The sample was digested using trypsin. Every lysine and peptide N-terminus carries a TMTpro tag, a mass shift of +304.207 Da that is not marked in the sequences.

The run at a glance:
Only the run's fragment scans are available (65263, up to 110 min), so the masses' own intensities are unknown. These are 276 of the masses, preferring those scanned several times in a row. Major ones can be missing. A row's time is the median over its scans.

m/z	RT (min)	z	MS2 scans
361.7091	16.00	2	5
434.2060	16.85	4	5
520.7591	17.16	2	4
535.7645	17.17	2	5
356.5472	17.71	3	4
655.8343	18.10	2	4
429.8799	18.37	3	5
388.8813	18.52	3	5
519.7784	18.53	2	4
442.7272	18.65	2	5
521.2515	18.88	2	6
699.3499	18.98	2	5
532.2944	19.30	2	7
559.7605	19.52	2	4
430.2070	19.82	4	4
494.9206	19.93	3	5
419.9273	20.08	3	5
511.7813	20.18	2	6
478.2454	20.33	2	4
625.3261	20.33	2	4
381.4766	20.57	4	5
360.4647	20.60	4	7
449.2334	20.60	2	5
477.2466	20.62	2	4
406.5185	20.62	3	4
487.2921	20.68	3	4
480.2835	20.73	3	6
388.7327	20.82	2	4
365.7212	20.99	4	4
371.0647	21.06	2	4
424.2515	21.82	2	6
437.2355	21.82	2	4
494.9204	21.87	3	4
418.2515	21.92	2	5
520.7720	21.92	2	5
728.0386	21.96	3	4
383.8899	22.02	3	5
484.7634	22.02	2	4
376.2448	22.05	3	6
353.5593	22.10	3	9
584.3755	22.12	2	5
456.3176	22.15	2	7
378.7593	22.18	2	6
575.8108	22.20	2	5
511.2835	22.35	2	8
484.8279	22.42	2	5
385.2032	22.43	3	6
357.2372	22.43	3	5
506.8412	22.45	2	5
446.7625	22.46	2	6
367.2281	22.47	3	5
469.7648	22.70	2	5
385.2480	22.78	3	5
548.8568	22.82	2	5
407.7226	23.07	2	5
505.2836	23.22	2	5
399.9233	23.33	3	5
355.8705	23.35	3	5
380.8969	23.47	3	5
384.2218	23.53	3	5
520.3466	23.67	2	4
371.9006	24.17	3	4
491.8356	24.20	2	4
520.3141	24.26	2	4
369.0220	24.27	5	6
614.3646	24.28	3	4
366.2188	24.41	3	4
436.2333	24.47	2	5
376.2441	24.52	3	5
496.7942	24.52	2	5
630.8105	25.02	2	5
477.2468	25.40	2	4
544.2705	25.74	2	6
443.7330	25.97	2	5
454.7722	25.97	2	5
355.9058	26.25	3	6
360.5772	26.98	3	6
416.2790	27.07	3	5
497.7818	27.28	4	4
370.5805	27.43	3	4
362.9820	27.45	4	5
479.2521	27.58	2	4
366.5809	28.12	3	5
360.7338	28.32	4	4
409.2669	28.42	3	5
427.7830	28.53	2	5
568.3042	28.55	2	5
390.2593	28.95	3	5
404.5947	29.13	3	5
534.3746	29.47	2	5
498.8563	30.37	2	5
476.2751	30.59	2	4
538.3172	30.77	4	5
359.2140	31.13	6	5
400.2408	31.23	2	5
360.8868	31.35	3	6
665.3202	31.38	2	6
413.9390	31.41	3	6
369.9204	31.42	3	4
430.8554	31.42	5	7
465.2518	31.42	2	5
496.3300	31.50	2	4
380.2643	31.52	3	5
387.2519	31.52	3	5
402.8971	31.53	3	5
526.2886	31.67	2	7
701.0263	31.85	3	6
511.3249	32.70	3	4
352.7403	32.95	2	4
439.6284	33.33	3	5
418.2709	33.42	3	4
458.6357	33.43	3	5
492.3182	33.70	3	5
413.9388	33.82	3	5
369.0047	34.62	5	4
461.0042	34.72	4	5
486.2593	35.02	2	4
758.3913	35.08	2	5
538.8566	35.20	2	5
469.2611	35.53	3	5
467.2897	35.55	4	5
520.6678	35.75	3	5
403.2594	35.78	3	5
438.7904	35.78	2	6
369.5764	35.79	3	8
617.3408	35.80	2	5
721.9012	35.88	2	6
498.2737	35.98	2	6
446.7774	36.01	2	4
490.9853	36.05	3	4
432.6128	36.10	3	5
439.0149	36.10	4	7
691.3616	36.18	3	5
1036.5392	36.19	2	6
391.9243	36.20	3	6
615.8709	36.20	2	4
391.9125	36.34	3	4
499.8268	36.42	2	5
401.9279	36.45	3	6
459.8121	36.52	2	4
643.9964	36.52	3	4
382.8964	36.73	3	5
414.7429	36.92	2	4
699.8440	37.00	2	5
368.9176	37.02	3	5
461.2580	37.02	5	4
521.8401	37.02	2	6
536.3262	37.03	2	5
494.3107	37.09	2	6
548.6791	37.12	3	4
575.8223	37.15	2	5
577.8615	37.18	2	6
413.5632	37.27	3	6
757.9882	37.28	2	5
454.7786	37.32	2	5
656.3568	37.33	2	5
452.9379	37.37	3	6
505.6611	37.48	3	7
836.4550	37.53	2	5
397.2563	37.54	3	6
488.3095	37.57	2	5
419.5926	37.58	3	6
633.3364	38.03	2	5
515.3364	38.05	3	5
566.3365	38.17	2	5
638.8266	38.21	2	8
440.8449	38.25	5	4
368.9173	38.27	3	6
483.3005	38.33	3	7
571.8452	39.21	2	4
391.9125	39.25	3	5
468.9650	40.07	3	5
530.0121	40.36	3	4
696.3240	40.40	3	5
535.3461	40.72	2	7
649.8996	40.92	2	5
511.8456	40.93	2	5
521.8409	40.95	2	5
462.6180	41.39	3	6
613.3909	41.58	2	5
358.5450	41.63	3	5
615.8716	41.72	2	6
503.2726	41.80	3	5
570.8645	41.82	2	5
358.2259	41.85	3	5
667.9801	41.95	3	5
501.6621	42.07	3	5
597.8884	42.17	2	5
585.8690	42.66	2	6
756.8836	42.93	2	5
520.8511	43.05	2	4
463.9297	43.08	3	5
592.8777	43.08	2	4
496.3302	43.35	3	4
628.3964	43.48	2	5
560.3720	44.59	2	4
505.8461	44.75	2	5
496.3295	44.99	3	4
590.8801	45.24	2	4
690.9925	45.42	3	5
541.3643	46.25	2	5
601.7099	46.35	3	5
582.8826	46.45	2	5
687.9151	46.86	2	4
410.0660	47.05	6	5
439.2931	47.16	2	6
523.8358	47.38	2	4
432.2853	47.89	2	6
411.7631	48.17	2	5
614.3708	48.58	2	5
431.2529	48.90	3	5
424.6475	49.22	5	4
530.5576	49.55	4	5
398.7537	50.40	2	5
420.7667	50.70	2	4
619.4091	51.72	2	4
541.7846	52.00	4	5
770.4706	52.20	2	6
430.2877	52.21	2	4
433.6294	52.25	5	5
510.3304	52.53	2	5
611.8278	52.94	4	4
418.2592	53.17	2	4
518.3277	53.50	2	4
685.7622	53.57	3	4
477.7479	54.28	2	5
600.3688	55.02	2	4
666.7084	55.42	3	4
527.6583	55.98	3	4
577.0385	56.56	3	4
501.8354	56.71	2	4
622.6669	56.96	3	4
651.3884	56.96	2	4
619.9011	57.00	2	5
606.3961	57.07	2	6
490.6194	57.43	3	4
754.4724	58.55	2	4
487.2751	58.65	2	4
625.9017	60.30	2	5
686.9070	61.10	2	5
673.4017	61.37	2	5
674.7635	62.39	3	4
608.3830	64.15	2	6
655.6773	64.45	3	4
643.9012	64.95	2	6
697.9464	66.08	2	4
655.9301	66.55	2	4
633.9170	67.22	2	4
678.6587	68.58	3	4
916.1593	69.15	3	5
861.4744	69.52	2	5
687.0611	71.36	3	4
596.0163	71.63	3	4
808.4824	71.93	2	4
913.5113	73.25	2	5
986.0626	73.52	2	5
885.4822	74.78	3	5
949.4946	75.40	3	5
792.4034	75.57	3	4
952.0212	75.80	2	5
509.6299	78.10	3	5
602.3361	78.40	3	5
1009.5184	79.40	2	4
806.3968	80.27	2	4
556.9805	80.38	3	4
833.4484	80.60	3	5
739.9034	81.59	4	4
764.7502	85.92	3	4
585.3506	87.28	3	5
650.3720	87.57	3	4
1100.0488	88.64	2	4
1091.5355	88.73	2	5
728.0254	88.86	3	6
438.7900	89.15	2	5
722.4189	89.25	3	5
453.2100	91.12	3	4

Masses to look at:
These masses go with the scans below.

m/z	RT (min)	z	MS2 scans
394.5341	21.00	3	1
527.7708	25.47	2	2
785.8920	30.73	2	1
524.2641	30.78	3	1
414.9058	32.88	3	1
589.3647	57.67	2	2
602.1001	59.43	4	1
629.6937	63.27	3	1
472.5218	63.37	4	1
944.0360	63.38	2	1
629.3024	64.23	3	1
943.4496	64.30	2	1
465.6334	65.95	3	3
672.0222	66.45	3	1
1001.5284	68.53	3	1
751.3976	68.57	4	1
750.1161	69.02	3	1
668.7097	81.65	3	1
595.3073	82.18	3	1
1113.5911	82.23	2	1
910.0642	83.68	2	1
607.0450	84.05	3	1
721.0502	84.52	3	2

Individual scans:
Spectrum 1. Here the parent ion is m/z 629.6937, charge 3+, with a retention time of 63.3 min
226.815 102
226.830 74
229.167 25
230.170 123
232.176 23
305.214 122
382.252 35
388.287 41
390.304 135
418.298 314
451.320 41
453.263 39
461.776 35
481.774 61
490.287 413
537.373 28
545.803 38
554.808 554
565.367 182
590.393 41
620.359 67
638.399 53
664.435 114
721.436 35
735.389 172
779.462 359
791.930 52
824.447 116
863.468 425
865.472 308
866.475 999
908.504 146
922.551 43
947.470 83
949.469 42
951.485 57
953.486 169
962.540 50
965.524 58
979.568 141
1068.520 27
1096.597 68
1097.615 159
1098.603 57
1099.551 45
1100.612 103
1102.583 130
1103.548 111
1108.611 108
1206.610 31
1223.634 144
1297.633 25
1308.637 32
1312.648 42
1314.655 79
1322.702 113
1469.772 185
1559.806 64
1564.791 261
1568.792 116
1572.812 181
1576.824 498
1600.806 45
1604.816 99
First choice: IFVDEGPSMKR, probability 99%
Explained peaks:
- 305.214: intact tag
- 390.304: a1
- 418.298: b1
- 453.263: y5-NH3++
- 461.776: y5++
- 481.774: y6-NH3++
- 490.287: y6++
- 537.373: a2
- 545.803: y7-H2O++
- 554.808: y7++
- 565.367: b2
- 590.393: y2-NH3
- 664.435: b3
- 721.436: y3-NH3
- 735.389: y10++
- 779.462: b4
- 908.504: b5
- 922.551: y5
- 962.540: y6-NH3
- 965.524: b6
- 979.568: y6
- 1108.611: y7
- 1206.610: y8-NH3
- 1223.634: y8
- 1322.702: y9
- 1469.772: y10

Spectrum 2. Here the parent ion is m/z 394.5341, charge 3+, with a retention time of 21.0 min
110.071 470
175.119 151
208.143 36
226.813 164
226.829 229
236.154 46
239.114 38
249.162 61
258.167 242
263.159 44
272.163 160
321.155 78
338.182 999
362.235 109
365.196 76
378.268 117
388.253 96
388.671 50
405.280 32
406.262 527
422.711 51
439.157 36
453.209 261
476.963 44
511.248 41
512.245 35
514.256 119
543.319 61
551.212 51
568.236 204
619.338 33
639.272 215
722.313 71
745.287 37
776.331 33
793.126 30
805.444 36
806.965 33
First choice: THAN(+0.98)DYR, probability 99%
Explained peaks:
- 110.071: immonium H
- 175.119: y1
- 263.159: b2-H2O++
- 272.163: b2++
- 321.155: y2-NH3
- 338.182: y2
- 365.196: b4++
- 378.268: a1
- 388.671: y6++
- 406.262: b1
- 422.711: b5++
- 439.157: int. HAN(+0.98)D
- 453.209: y3
- 543.319: b2
- 551.212: y4-NH3
- 568.236: y4
- 639.272: y5
- 776.331: y6

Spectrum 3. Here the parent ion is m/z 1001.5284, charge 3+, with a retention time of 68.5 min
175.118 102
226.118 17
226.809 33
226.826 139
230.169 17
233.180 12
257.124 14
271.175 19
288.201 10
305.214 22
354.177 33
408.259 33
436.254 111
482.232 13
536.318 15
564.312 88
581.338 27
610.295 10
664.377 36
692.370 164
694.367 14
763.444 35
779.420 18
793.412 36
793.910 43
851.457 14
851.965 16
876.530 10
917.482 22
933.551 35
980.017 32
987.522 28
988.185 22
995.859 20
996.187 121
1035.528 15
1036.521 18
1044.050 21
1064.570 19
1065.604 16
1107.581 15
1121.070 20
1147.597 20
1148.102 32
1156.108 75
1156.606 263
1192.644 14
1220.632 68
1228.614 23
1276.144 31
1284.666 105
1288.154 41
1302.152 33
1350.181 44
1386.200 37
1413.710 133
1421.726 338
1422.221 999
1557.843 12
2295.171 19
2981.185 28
First choice: MQQPQQQQQRPQQMGLGTGFIIR, probability 99%
Explained peaks:
- 175.118: y1
- 271.175: y2-NH3
- 288.201: y2
- 305.214: intact tag
- 354.177: int. QQP
- 408.259: a1
- 436.254: b1
- 482.232: int. QQPQ
- 536.318: a2
- 564.312: b2
- 610.295: int. PQQQQ
- 664.377: a3
- 692.370: b3
- 763.444: y7
- 793.412: b10++
- 793.910: b10++ iso1
- 851.457: y15++
- 851.965: y15++ iso1
- 876.530: y8
- 917.482: b5
- 933.551: y9
- 995.859: precursor-NH3+++
- 1107.581: y19++
- 1147.597: y20-NH3++
- 1148.102: y20-NH3++ iso1
- 1156.108: y20++
- 1192.644: y11

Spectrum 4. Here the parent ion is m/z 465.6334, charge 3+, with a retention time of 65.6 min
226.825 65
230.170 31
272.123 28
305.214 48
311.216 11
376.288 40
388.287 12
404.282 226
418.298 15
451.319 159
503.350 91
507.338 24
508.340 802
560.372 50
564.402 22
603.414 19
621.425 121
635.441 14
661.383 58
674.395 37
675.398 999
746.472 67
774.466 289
First choice: VVGDVIGK, probability 99%
Explained peaks:
- 272.123: int. VGD
- 305.214: intact tag
- 311.216: y3++
- 376.288: a1
- 404.282: b1
- 451.319: y1
- 503.350: b2
- 508.340: y2
- 560.372: b3
- 603.414: y3-H2O
- 621.425: y3
- 675.398: b4
- 746.472: a5
- 774.466: b5

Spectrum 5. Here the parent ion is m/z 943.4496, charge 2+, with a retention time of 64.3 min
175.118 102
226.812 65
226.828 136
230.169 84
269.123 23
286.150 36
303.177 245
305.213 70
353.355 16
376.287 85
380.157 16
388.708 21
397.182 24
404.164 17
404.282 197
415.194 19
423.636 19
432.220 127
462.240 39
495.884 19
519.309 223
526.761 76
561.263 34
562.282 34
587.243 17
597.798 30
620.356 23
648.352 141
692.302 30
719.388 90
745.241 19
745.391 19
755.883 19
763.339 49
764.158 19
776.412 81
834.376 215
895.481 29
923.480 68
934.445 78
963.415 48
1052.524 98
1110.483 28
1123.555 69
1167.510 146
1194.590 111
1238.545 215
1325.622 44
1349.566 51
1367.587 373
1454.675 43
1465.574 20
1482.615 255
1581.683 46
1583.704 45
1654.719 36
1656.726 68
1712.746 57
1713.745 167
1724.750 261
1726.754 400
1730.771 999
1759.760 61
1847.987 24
First choice: VDEAGFEAAMEEQR, probability 99%
Explained peaks:
- 175.118: y1
- 286.150: y2-NH3
- 303.177: y2
- 305.213: intact tag
- 376.287: a1
- 404.282: b1
- 415.194: y3-NH3
- 432.220: y3
- 519.309: b2
- 561.263: y4
- 620.356: a3
- 648.352: b3
- 692.302: y5
- 719.388: b4
- 763.339: y6
- 776.412: b5
- 834.376: y7
- 895.481: a6
- 923.480: b6
- 934.445: precursor-H2O++
- 963.415: y8
- 1052.524: b7
- 1110.483: y9
- 1123.555: b8
- 1167.510: y10
- 1194.590: b9
- 1238.545: y11
- 1325.622: b10
- 1349.566: y12-H2O
- 1367.587: y12
- 1454.675: b11
- 1482.615: y13

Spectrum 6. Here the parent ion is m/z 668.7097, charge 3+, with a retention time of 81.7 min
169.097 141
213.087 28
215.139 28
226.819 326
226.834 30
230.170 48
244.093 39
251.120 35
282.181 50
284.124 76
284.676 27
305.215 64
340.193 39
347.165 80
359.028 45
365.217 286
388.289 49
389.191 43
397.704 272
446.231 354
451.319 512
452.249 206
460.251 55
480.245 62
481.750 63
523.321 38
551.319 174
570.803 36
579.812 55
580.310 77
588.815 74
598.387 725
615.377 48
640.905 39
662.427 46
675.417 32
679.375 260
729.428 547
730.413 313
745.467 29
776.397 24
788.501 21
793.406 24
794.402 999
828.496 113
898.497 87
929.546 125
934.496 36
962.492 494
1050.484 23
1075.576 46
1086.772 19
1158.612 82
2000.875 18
First choice: M(+15.99)VQDPAITVMFK, probability 99%
Explained peaks:
- 169.097: int. PA
- 213.087: int. DP
- 215.139: int. IT
- 244.093: int. QD
- 282.181: int. PAI
- 284.124: int. DPA
- 305.215: intact tag
- 365.217: y3++
- 451.319: y1
- 452.249: b1
- 523.321: a2
- 551.319: b2
- 598.387: y2
- 615.377: b3-CH4SO
- 679.375: b3
- 729.428: y3
- 776.397: b4-H2O
- 794.402: b4
- 828.496: y4
- 898.497: b6-CH4SO
- 929.546: y5
- 934.496: a6
- 962.492: b6
- 1075.576: b7
- 1158.612: b8-H2O

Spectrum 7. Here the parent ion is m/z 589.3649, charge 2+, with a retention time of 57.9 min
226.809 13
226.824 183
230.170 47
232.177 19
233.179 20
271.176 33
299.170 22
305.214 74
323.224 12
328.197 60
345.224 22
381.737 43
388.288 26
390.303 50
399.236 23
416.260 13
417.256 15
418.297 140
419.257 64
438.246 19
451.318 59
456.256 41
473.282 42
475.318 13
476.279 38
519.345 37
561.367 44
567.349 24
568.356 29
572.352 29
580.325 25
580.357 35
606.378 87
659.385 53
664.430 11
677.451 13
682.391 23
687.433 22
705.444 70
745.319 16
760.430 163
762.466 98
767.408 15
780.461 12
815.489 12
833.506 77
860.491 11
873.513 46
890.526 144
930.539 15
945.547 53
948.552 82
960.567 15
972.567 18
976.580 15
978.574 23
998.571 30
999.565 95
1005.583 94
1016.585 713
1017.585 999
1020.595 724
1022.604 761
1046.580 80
First choice: LTSVGAGLR, probability 99%
Explained peaks:
- 271.176: y2-NH3
- 299.170: int. GAGL
- 305.214: intact tag
- 328.197: y3-NH3
- 345.224: y3
- 390.303: a1
- 399.236: y4-NH3
- 416.260: y4
- 418.297: b1
- 456.256: y5-NH3
- 473.282: y5
- 519.345: b2
- 572.352: y6
- 580.357: precursor-H2O++
- 606.378: b3
- 659.385: y7
- 677.451: a4
- 687.433: b4-H2O
- 705.444: b4
- 760.430: y8
- 762.466: b5
- 815.489: b6-H2O
- 833.506: b6
- 890.526: b7

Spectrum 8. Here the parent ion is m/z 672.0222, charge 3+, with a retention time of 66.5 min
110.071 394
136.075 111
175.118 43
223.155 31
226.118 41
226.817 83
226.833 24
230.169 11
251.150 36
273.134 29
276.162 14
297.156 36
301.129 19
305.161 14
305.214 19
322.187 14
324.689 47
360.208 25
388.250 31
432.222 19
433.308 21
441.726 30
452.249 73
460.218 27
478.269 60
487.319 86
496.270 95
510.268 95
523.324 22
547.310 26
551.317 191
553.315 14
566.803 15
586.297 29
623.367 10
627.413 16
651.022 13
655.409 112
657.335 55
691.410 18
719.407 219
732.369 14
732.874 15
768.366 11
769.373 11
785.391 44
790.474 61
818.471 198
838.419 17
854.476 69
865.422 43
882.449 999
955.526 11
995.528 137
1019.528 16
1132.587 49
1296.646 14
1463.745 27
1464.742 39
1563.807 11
First choice: M(+15.99)VPAYHLPQAYTFR, probability 99%
Explained peaks:
- 110.071: immonium H
- 136.075: immonium Y
- 175.118: y1
- 223.155: int. HL-CO
- 226.118: int. PQ
- 251.150: int. HL
- 273.134: int. YH-CO
- 297.156: int. PQA
- 301.129: int. YH
- 305.161: y2-NH3
- 305.214: intact tag
- 322.187: y2
- 441.726: y7++
- 452.249: b1
- 460.218: int. PQAY
- 487.319: b2-CH4SO
- 510.268: b6++
- 523.324: a2
- 551.317: b2
- 586.297: y4
- 655.409: b4-CH4SO
- 657.335: y5
- 691.410: a4
- 719.407: b4
- 732.369: y12++
- 732.874: y12++ iso1
- 768.366: y6-NH3
- 785.391: y6
- 818.471: b5-CH4SO
- 838.419: b12-NH3++
- 865.422: y7-NH3
- 882.449: y7
- 955.526: b6-CH4SO
- 995.528: y8
- 1019.528: b6
- 1132.587: y9
- 1463.745: y12
- 1464.742: y12 iso1

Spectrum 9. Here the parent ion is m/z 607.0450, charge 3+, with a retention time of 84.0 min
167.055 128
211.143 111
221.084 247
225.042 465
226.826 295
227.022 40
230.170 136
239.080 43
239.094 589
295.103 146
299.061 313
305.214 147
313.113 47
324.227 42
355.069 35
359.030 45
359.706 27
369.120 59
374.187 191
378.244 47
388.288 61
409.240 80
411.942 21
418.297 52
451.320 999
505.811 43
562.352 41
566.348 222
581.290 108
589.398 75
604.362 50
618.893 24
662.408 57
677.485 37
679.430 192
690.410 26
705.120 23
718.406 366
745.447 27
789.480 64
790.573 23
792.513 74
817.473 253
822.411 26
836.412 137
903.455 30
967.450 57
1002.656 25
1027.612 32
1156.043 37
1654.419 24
First choice: LGENVPLLIDK, probability 99%
Explained peaks:
- 305.214: intact tag
- 324.227: int. PLL
- 418.297: b1
- 451.320: y1
- 566.348: y2
- 604.362: b3
- 662.408: y3-NH3
- 679.430: y3
- 690.410: a4
- 718.406: b4
- 789.480: a5
- 792.513: y4
- 817.473: b5
- 1002.656: y6
- 1027.612: b7

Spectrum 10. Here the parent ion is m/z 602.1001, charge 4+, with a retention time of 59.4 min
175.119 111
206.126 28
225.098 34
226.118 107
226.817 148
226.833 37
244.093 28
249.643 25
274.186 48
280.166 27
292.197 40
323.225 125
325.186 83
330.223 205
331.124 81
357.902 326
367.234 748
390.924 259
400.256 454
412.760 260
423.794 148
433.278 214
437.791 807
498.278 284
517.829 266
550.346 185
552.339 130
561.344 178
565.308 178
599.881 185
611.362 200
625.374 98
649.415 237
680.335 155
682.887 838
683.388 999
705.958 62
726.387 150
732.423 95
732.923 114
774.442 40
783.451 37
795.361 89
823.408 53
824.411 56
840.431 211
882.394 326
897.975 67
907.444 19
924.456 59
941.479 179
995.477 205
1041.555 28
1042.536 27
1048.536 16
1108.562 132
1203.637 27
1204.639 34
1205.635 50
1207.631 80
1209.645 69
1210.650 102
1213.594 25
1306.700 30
First choice: KHPQVVIISDDIYNR, probability 99%
Explained peaks:
- 175.119: y1
- 292.197: b2+++
- 325.186: int. PQV
- 367.234: b4+++
- 400.256: b5+++
- 433.278: b6+++
- 437.791: b2++
- 550.346: b4++
- 565.308: y4
- 599.881: b5++
- 649.415: b6++
- 680.335: y5
- 705.958: b7++
- 795.361: y6
- 882.394: y7
- 995.477: y8
- 1108.562: y9
- 1207.631: y10
- 1306.700: y11

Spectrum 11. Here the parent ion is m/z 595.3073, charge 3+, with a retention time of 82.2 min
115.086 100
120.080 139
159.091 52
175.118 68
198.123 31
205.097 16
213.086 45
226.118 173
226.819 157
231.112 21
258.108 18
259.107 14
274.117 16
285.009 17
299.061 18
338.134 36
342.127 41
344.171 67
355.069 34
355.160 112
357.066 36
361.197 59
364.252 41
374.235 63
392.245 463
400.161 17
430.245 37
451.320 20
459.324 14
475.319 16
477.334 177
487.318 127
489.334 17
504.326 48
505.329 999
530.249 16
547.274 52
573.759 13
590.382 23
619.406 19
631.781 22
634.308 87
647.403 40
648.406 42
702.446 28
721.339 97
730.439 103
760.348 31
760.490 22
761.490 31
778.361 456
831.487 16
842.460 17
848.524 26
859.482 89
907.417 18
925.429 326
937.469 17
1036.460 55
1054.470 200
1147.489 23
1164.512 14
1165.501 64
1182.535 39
First choice: SIPQEFGSSWWR, probability 99%
Explained peaks:
- 120.080: immonium F
- 159.091: immonium W
- 175.118: y1
- 198.123: int. PQ-CO
- 205.097: int. FG
- 226.118: int. PQ
- 258.108: int. QE
- 274.117: int. SW
- 344.171: y2-NH3
- 355.160: int. PQE
- 361.197: y2
- 364.252: a1
- 392.245: b1
- 477.334: a2
- 487.318: b2-H2O
- 505.329: b2
- 530.249: y3-NH3
- 547.274: y3
- 631.781: y10-NH3++
- 634.308: y4
- 702.446: a4
- 721.339: y5
- 730.439: b4
- 760.348: y6-H2O
- 778.361: y6
- 831.487: a5
- 842.460: b5-NH3
- 859.482: b5
- 907.417: y7-H2O
- 925.429: y7
- 1036.460: y8-H2O
- 1054.470: y8
- 1164.512: y9-H2O
- 1165.501: y9-NH3
- 1182.535: y9

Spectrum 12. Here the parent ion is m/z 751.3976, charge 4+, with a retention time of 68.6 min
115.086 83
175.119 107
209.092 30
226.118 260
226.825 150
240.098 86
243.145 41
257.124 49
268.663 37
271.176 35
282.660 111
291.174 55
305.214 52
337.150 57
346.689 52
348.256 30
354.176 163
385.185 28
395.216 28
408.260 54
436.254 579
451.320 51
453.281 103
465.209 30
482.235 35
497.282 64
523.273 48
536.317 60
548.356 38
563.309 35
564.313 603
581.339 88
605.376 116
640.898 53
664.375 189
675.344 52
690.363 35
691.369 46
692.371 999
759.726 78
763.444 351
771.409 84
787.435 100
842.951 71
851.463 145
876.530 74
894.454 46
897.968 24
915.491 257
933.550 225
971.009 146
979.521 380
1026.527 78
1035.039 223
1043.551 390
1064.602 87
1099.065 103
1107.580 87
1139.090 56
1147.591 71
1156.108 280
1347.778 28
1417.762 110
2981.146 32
The same neutral mass as scan 3, in a different charge state and at about the same time. The peaks in common include scan 3's b3, y1, y7, y8, y9, y15++, y19++ and y20++.
First choice: MQQPQQQQQRPQQMGLGTGFIIR, probability 99%
Explained peaks:
- 175.119: y1
- 226.118: int. QP
- 257.124: int. QQ
- 271.176: y2-NH3
- 305.214: intact tag
- 354.176: int. QQP
- 385.185: int. QQQ
- 408.260: a1
- 436.254: b1
- 482.235: int. QQPQ
- 536.317: a2
- 548.356: y4
- 564.313: b2
- 605.376: y5
- 664.375: a3
- 675.344: b3-NH3
- 692.371: b3
- 763.444: y7
- 771.409: b4-H2O
- 787.435: y14++
- 842.951: y15-NH3++
- 851.463: y15++
- 876.530: y8
- 915.491: y16++
- 933.550: y9
- 971.009: y17-NH3++
- 979.521: y17++
- 1035.039: y18-NH3++
- 1043.551: y18++
- 1099.065: y19-NH3++
- 1107.580: y19++
- 1147.591: y20-NH3++
- 1156.108: y20++
- 1417.762: y13

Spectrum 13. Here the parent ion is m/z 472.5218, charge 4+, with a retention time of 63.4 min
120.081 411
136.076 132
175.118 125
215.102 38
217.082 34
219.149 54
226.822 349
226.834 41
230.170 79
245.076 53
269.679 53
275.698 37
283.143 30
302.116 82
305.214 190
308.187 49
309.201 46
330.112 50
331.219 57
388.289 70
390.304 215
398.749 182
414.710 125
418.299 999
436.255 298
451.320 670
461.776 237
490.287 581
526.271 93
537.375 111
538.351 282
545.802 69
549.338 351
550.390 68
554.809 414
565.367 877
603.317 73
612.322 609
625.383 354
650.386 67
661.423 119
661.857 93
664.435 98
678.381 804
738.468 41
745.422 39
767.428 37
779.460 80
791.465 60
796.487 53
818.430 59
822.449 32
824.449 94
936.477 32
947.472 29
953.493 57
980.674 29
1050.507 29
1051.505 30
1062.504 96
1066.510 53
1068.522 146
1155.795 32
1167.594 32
The same neutral mass as scan 1, at another charge and at about the same time. Shared peaks include that scan's b1, b2, b3, b4, y5++, y6++ and y7++.
First choice: IFVDEGPSMKR, probability 99%
Explained peaks:
- 120.081: immonium F
- 175.118: y1
- 215.102: int. VD
- 217.082: int. DE-CO
- 245.076: int. DE
- 305.214: intact tag
- 308.187: y5+++
- 390.304: a1
- 418.299: b1
- 461.776: y5++
- 490.287: y6++
- 537.375: a2
- 545.802: y7-H2O++
- 554.809: y7++
- 565.367: b2
- 603.317: y8-H2O++
- 612.322: y8++
- 661.857: y9++
- 664.435: b3
- 738.468: y3
- 779.460: b4

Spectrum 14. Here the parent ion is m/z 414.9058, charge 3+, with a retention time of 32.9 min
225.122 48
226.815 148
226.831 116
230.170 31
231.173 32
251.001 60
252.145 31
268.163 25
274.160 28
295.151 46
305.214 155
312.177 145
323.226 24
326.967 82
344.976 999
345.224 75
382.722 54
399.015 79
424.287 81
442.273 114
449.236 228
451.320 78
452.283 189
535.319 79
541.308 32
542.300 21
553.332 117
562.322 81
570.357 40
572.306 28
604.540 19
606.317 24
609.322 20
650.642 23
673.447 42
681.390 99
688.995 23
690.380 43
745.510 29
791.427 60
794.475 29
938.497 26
First choice: FTQIHHR, probability 99%
Explained peaks:
- 225.122: y3++
- 295.151: y2-NH3
- 305.214: intact tag
- 312.177: y2
- 424.287: a1
- 449.236: y3
- 452.283: b1
- 535.319: b2-H2O
- 553.332: b2
- 562.322: y4
- 681.390: b3
- 690.380: y5
- 791.427: y6
- 794.475: b4

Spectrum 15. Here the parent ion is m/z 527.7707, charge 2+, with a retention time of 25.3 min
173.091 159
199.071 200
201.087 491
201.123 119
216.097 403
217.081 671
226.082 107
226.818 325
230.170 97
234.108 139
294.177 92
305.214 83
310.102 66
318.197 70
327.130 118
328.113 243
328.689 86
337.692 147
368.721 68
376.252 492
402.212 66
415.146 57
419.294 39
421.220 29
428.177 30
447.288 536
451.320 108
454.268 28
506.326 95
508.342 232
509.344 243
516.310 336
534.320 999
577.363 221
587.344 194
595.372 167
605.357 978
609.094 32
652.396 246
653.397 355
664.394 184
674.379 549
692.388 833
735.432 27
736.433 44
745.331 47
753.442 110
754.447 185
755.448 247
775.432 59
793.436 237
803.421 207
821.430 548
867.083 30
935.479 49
First choice: AASASENT, probability 99%
Explained peaks:
- 216.097: y2-H2O
- 217.081: y2-NH3
- 234.108: y2
- 305.214: intact tag
- 376.252: b1
- 419.294: a2
- 447.288: b2
- 506.326: a3
- 516.310: b3-H2O
- 534.320: b3
- 577.363: a4
- 587.344: b4-H2O
- 605.357: b4
- 664.394: a5
- 674.379: b5-H2O
- 692.388: b5
- 793.436: a6
- 803.421: b6-H2O
- 821.430: b6
- 935.479: b7

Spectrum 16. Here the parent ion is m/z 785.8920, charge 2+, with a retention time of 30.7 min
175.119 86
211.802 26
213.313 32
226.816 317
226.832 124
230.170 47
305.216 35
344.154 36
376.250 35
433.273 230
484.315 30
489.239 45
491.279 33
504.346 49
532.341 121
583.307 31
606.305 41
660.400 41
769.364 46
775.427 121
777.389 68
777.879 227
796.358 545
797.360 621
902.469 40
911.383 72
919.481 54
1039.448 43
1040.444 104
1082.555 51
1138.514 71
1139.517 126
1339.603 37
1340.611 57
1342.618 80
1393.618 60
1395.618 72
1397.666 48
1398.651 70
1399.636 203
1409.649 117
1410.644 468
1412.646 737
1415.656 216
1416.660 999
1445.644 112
First choice: QVQDGSYQGER, probability 99%
Explained peaks:
- 175.119: y1
- 305.216: intact tag
- 344.154: y3-NH3
- 433.273: b1
- 489.239: y4
- 504.346: a2
- 532.341: b2
- 660.400: b3
- 775.427: b4
- 796.358: y7
- 911.383: y8
- 919.481: b6
- 1039.448: y9
- 1138.514: y10

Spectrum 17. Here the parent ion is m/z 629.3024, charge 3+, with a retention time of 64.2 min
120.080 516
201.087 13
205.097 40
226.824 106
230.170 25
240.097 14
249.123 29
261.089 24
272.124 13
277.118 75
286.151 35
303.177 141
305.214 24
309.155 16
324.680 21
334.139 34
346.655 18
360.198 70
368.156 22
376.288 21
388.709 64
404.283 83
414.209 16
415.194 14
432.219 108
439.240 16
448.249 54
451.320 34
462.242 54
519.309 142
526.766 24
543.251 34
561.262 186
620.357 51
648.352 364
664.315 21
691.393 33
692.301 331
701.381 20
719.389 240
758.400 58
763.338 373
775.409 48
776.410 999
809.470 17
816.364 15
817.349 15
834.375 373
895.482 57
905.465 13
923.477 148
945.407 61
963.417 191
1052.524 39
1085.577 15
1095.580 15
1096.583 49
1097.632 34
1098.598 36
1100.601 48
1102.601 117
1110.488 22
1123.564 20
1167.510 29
Same neutral mass as scan 5, in a different charge state and at about the same time. Recurring here: that scan's y3, y4, y5, y6, y7, y8, y9 and y10.
First choice: VDEAGFEAAMEEQR, probability 99%
Explained peaks:
- 120.080: immonium F
- 201.087: int. EA
- 205.097: int. GF
- 249.123: int. FE-CO
- 261.089: int. ME
- 272.124: int. EAA
- 277.118: int. FE
- 286.151: y2-NH3
- 303.177: y2
- 305.214: intact tag
- 334.139: int. GFE
- 346.655: y5++
- 376.288: a1
- 404.283: b1
- 414.209: y3-H2O
- 415.194: y3-NH3
- 432.219: y3
- 519.309: b2
- 543.251: y4-H2O
- 561.262: y4
- 620.357: a3
- 648.352: b3
- 691.393: a4
- 692.301: y5
- 701.381: b4-H2O
- 719.389: b4
- 758.400: b5-H2O
- 763.338: y6
- 776.410: b5
- 816.364: y7-H2O
- 817.349: y7-NH3
- 834.375: y7
- 895.482: a6
- 905.465: b6-H2O
- 923.477: b6
- 945.407: y8-H2O
- 963.417: y8
- 1052.524: b7
- 1110.488: y9
- 1123.564: b8
- 1167.510: y10

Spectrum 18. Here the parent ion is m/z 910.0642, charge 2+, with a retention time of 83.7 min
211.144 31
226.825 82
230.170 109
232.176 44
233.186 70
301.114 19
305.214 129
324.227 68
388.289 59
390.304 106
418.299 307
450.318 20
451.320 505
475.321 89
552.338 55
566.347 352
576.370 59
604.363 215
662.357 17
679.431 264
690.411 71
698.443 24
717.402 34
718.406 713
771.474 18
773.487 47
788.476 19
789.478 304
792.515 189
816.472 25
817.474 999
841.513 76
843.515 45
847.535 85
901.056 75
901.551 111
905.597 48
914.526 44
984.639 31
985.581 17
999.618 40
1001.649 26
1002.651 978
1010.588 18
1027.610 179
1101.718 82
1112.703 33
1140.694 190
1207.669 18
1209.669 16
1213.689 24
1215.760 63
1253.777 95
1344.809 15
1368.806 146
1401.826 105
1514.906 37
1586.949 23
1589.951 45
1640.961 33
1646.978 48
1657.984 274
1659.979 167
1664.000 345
The same neutral mass as scan 9, in a different charge state and at about the same time. The peaks in common include scan 9's b4, b5, b7, y1, y2, y3, y4 and y6.
First choice: LGENVPLLIDK, probability 99%
Explained peaks:
- 211.144: int. PL
- 301.114: int. GEN
- 305.214: intact tag
- 324.227: int. PLL
- 390.304: a1
- 418.299: b1
- 451.320: y1
- 475.321: b2
- 552.338: int. PLLID
- 566.347: y2
- 576.370: a3
- 604.363: b3
- 679.431: y3
- 690.411: a4
- 718.406: b4
- 789.478: a5
- 792.515: y4
- 817.474: b5
- 901.056: precursor-H2O++
- 901.551: precursor-NH3++
- 905.597: y5
- 914.526: b6
- 984.639: y6-H2O
- 999.618: a7
- 1002.651: y6
- 1010.588: b7-NH3
- 1027.610: b7
- 1101.718: y7
- 1112.703: a8
- 1140.694: b8
- 1215.760: y8
- 1253.777: b9
- 1344.809: y9
- 1368.806: b10
- 1401.826: y10

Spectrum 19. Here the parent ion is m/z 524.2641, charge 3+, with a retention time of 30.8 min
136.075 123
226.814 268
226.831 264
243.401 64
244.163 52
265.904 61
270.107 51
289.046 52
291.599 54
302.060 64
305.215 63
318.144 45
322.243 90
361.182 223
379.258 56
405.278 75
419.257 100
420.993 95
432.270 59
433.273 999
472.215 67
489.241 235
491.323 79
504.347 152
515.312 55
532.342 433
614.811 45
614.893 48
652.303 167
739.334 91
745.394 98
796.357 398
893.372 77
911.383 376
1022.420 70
Same neutral mass as scan 16, at another charge and at about the same time. The peaks in common include scan 16's b1, b2, y4, y7 and y8.
First choice: QVQDGSYQGER, probability 99%
Explained peaks:
- 136.075: immonium Y
- 305.215: intact tag
- 318.144: y5-NH3++
- 361.182: y3
- 405.278: a1
- 433.273: b1
- 472.215: y4-NH3
- 489.241: y4
- 504.347: a2
- 515.312: b2-NH3
- 532.342: b2
- 652.303: y5
- 739.334: y6
- 796.357: y7
- 893.372: y8-H2O
- 911.383: y8
- 1022.420: y9-NH3

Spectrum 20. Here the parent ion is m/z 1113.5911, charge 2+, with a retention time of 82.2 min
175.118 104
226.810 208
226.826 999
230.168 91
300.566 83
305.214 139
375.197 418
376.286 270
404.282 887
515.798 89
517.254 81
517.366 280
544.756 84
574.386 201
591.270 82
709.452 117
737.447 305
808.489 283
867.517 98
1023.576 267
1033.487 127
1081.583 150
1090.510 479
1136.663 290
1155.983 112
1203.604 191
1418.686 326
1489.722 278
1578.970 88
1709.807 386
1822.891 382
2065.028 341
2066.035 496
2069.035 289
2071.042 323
First choice: VIGYASQIGPMTLTDAER, probability 99%
Explained peaks:
- 175.118: y1
- 305.214: intact tag
- 375.197: y3
- 376.286: a1
- 404.282: b1
- 517.254: y9++
- 517.366: b2
- 574.386: b3
- 591.270: y5
- 709.452: a4
- 737.447: b4
- 808.489: b5
- 1023.576: b7
- 1033.487: y9
- 1090.510: y10
- 1136.663: b8
- 1203.604: y11
- 1418.686: y13
- 1489.722: y14
- 1709.807: y16
- 1822.891: y17

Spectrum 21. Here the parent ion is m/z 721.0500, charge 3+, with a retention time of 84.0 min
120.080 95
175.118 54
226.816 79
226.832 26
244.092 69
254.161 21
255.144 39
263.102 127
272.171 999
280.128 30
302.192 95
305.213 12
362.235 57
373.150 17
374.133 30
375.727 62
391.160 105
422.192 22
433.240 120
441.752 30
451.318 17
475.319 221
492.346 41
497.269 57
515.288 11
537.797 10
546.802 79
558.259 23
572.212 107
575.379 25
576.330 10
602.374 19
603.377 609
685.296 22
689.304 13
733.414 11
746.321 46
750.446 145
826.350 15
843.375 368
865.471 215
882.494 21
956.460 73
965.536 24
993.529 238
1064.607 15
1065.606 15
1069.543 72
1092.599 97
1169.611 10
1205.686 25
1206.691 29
First choice: GLQFDQVILPGMGNDPR, probability 99%
Explained peaks:
- 120.080: immonium F
- 175.118: y1
- 244.092: int. DQ
- 254.161: y2-H2O
- 255.144: y2-NH3
- 263.102: int. FD
- 272.171: y2
- 305.213: intact tag
- 362.235: b1
- 391.160: int. QFD
- 422.192: y8++
- 475.319: b2
- 558.259: y5
- 572.212: int. PGMGND
- 575.379: a3
- 603.377: b3
- 689.304: y6
- 733.414: b4-NH3
- 746.321: y7
- 750.446: b4
- 826.350: y8-NH3
- 843.375: y8
- 865.471: b5
- 956.460: y9
- 965.536: a6
- 993.529: b6
- 1064.607: a7
- 1065.606: a7 iso1
- 1069.543: y10
- 1092.599: b7
- 1205.686: b8
- 1206.691: b8 iso1

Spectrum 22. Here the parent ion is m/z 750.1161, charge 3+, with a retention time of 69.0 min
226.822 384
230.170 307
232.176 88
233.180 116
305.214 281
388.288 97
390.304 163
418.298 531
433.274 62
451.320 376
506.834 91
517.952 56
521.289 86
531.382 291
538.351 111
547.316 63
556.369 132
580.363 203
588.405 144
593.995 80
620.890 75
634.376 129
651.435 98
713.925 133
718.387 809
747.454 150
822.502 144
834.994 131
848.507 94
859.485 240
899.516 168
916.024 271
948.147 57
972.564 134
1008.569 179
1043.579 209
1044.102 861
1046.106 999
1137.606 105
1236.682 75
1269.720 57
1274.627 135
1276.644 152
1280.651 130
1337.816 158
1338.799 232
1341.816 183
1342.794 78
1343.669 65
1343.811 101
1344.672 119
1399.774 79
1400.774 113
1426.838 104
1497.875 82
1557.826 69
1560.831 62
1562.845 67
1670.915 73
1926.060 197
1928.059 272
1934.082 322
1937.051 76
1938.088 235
First choice: LLGYAGEEVKEK, probability 99%
Explained peaks:
- 305.214: intact tag
- 390.304: a1
- 418.298: b1
- 451.320: y1
- 506.834: y3++
- 531.382: b2
- 556.369: y4++
- 580.363: y2
- 588.405: b3
- 620.890: y5++
- 713.925: y7++
- 822.502: b5
- 834.994: b10++
- 859.485: y10++
- 899.516: b11++
- 916.024: y11++
- 1008.569: b7
- 1137.606: b8
- 1236.682: b9
- 1426.838: y7
- 1497.875: y8
Probably mixed in: SELITLSK, charge 2, m/z 749.97; its peaks: b2 521.289, y2 538.351, b3 634.376, y3 651.435, b4 747.454, b5 848.507

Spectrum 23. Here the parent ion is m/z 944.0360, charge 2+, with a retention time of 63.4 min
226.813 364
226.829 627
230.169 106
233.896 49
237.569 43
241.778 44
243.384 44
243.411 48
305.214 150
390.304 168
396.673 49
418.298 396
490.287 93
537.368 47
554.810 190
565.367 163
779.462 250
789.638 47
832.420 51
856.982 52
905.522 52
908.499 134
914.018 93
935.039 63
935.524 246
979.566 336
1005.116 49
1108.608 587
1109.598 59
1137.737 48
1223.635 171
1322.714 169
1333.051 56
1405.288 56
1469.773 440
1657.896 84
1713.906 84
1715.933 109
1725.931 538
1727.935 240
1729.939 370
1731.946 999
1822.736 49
Same neutral mass as scan 13, at another charge and at about the same time. The peaks in common include scan 13's b1, b2, b4, y6++ and y7++.
First choice: IFVDEGPSMKR, probability 99%
Explained peaks:
- 305.214: intact tag
- 390.304: a1
- 418.298: b1
- 490.287: y6++
- 537.368: a2
- 554.810: y7++
- 565.367: b2
- 779.462: b4
- 856.982: b10++
- 905.522: y5-NH3
- 908.499: b5
- 935.524: precursor-NH3++
- 979.566: y6
- 1108.608: y7
- 1223.635: y8
- 1322.714: y9
- 1469.773: y10

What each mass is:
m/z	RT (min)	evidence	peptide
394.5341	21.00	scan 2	THAN(+0.98)DYR
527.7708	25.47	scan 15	AASASENT
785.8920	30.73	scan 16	QVQDGSYQGER
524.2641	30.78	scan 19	QVQDGSYQGER
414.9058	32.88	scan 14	FTQIHHR
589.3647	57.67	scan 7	LTSVGAGLR
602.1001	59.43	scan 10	KHPQVVIISDDIYNR
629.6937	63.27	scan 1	IFVDEGPSMKR
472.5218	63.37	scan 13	IFVDEGPSMKR
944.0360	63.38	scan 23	IFVDEGPSMKR
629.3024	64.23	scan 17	VDEAGFEAAMEEQR
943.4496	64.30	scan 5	VDEAGFEAAMEEQR
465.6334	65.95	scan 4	VVGDVIGK
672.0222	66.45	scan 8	M(+15.99)VPAYHLPQAYTFR
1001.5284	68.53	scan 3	MQQPQQQQQRPQQMGLGTGFIIR
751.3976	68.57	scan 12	MQQPQQQQQRPQQMGLGTGFIIR
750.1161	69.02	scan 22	LLGYAGEEVKEK
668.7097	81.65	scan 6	M(+15.99)VQDPAITVMFK
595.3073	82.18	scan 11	SIPQEFGSSWWR
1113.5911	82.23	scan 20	VIGYASQIGPMTLTDAER
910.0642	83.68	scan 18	LGENVPLLIDK
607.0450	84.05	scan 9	LGENVPLLIDK
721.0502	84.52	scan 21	GLQFDQVILPGMGNDPR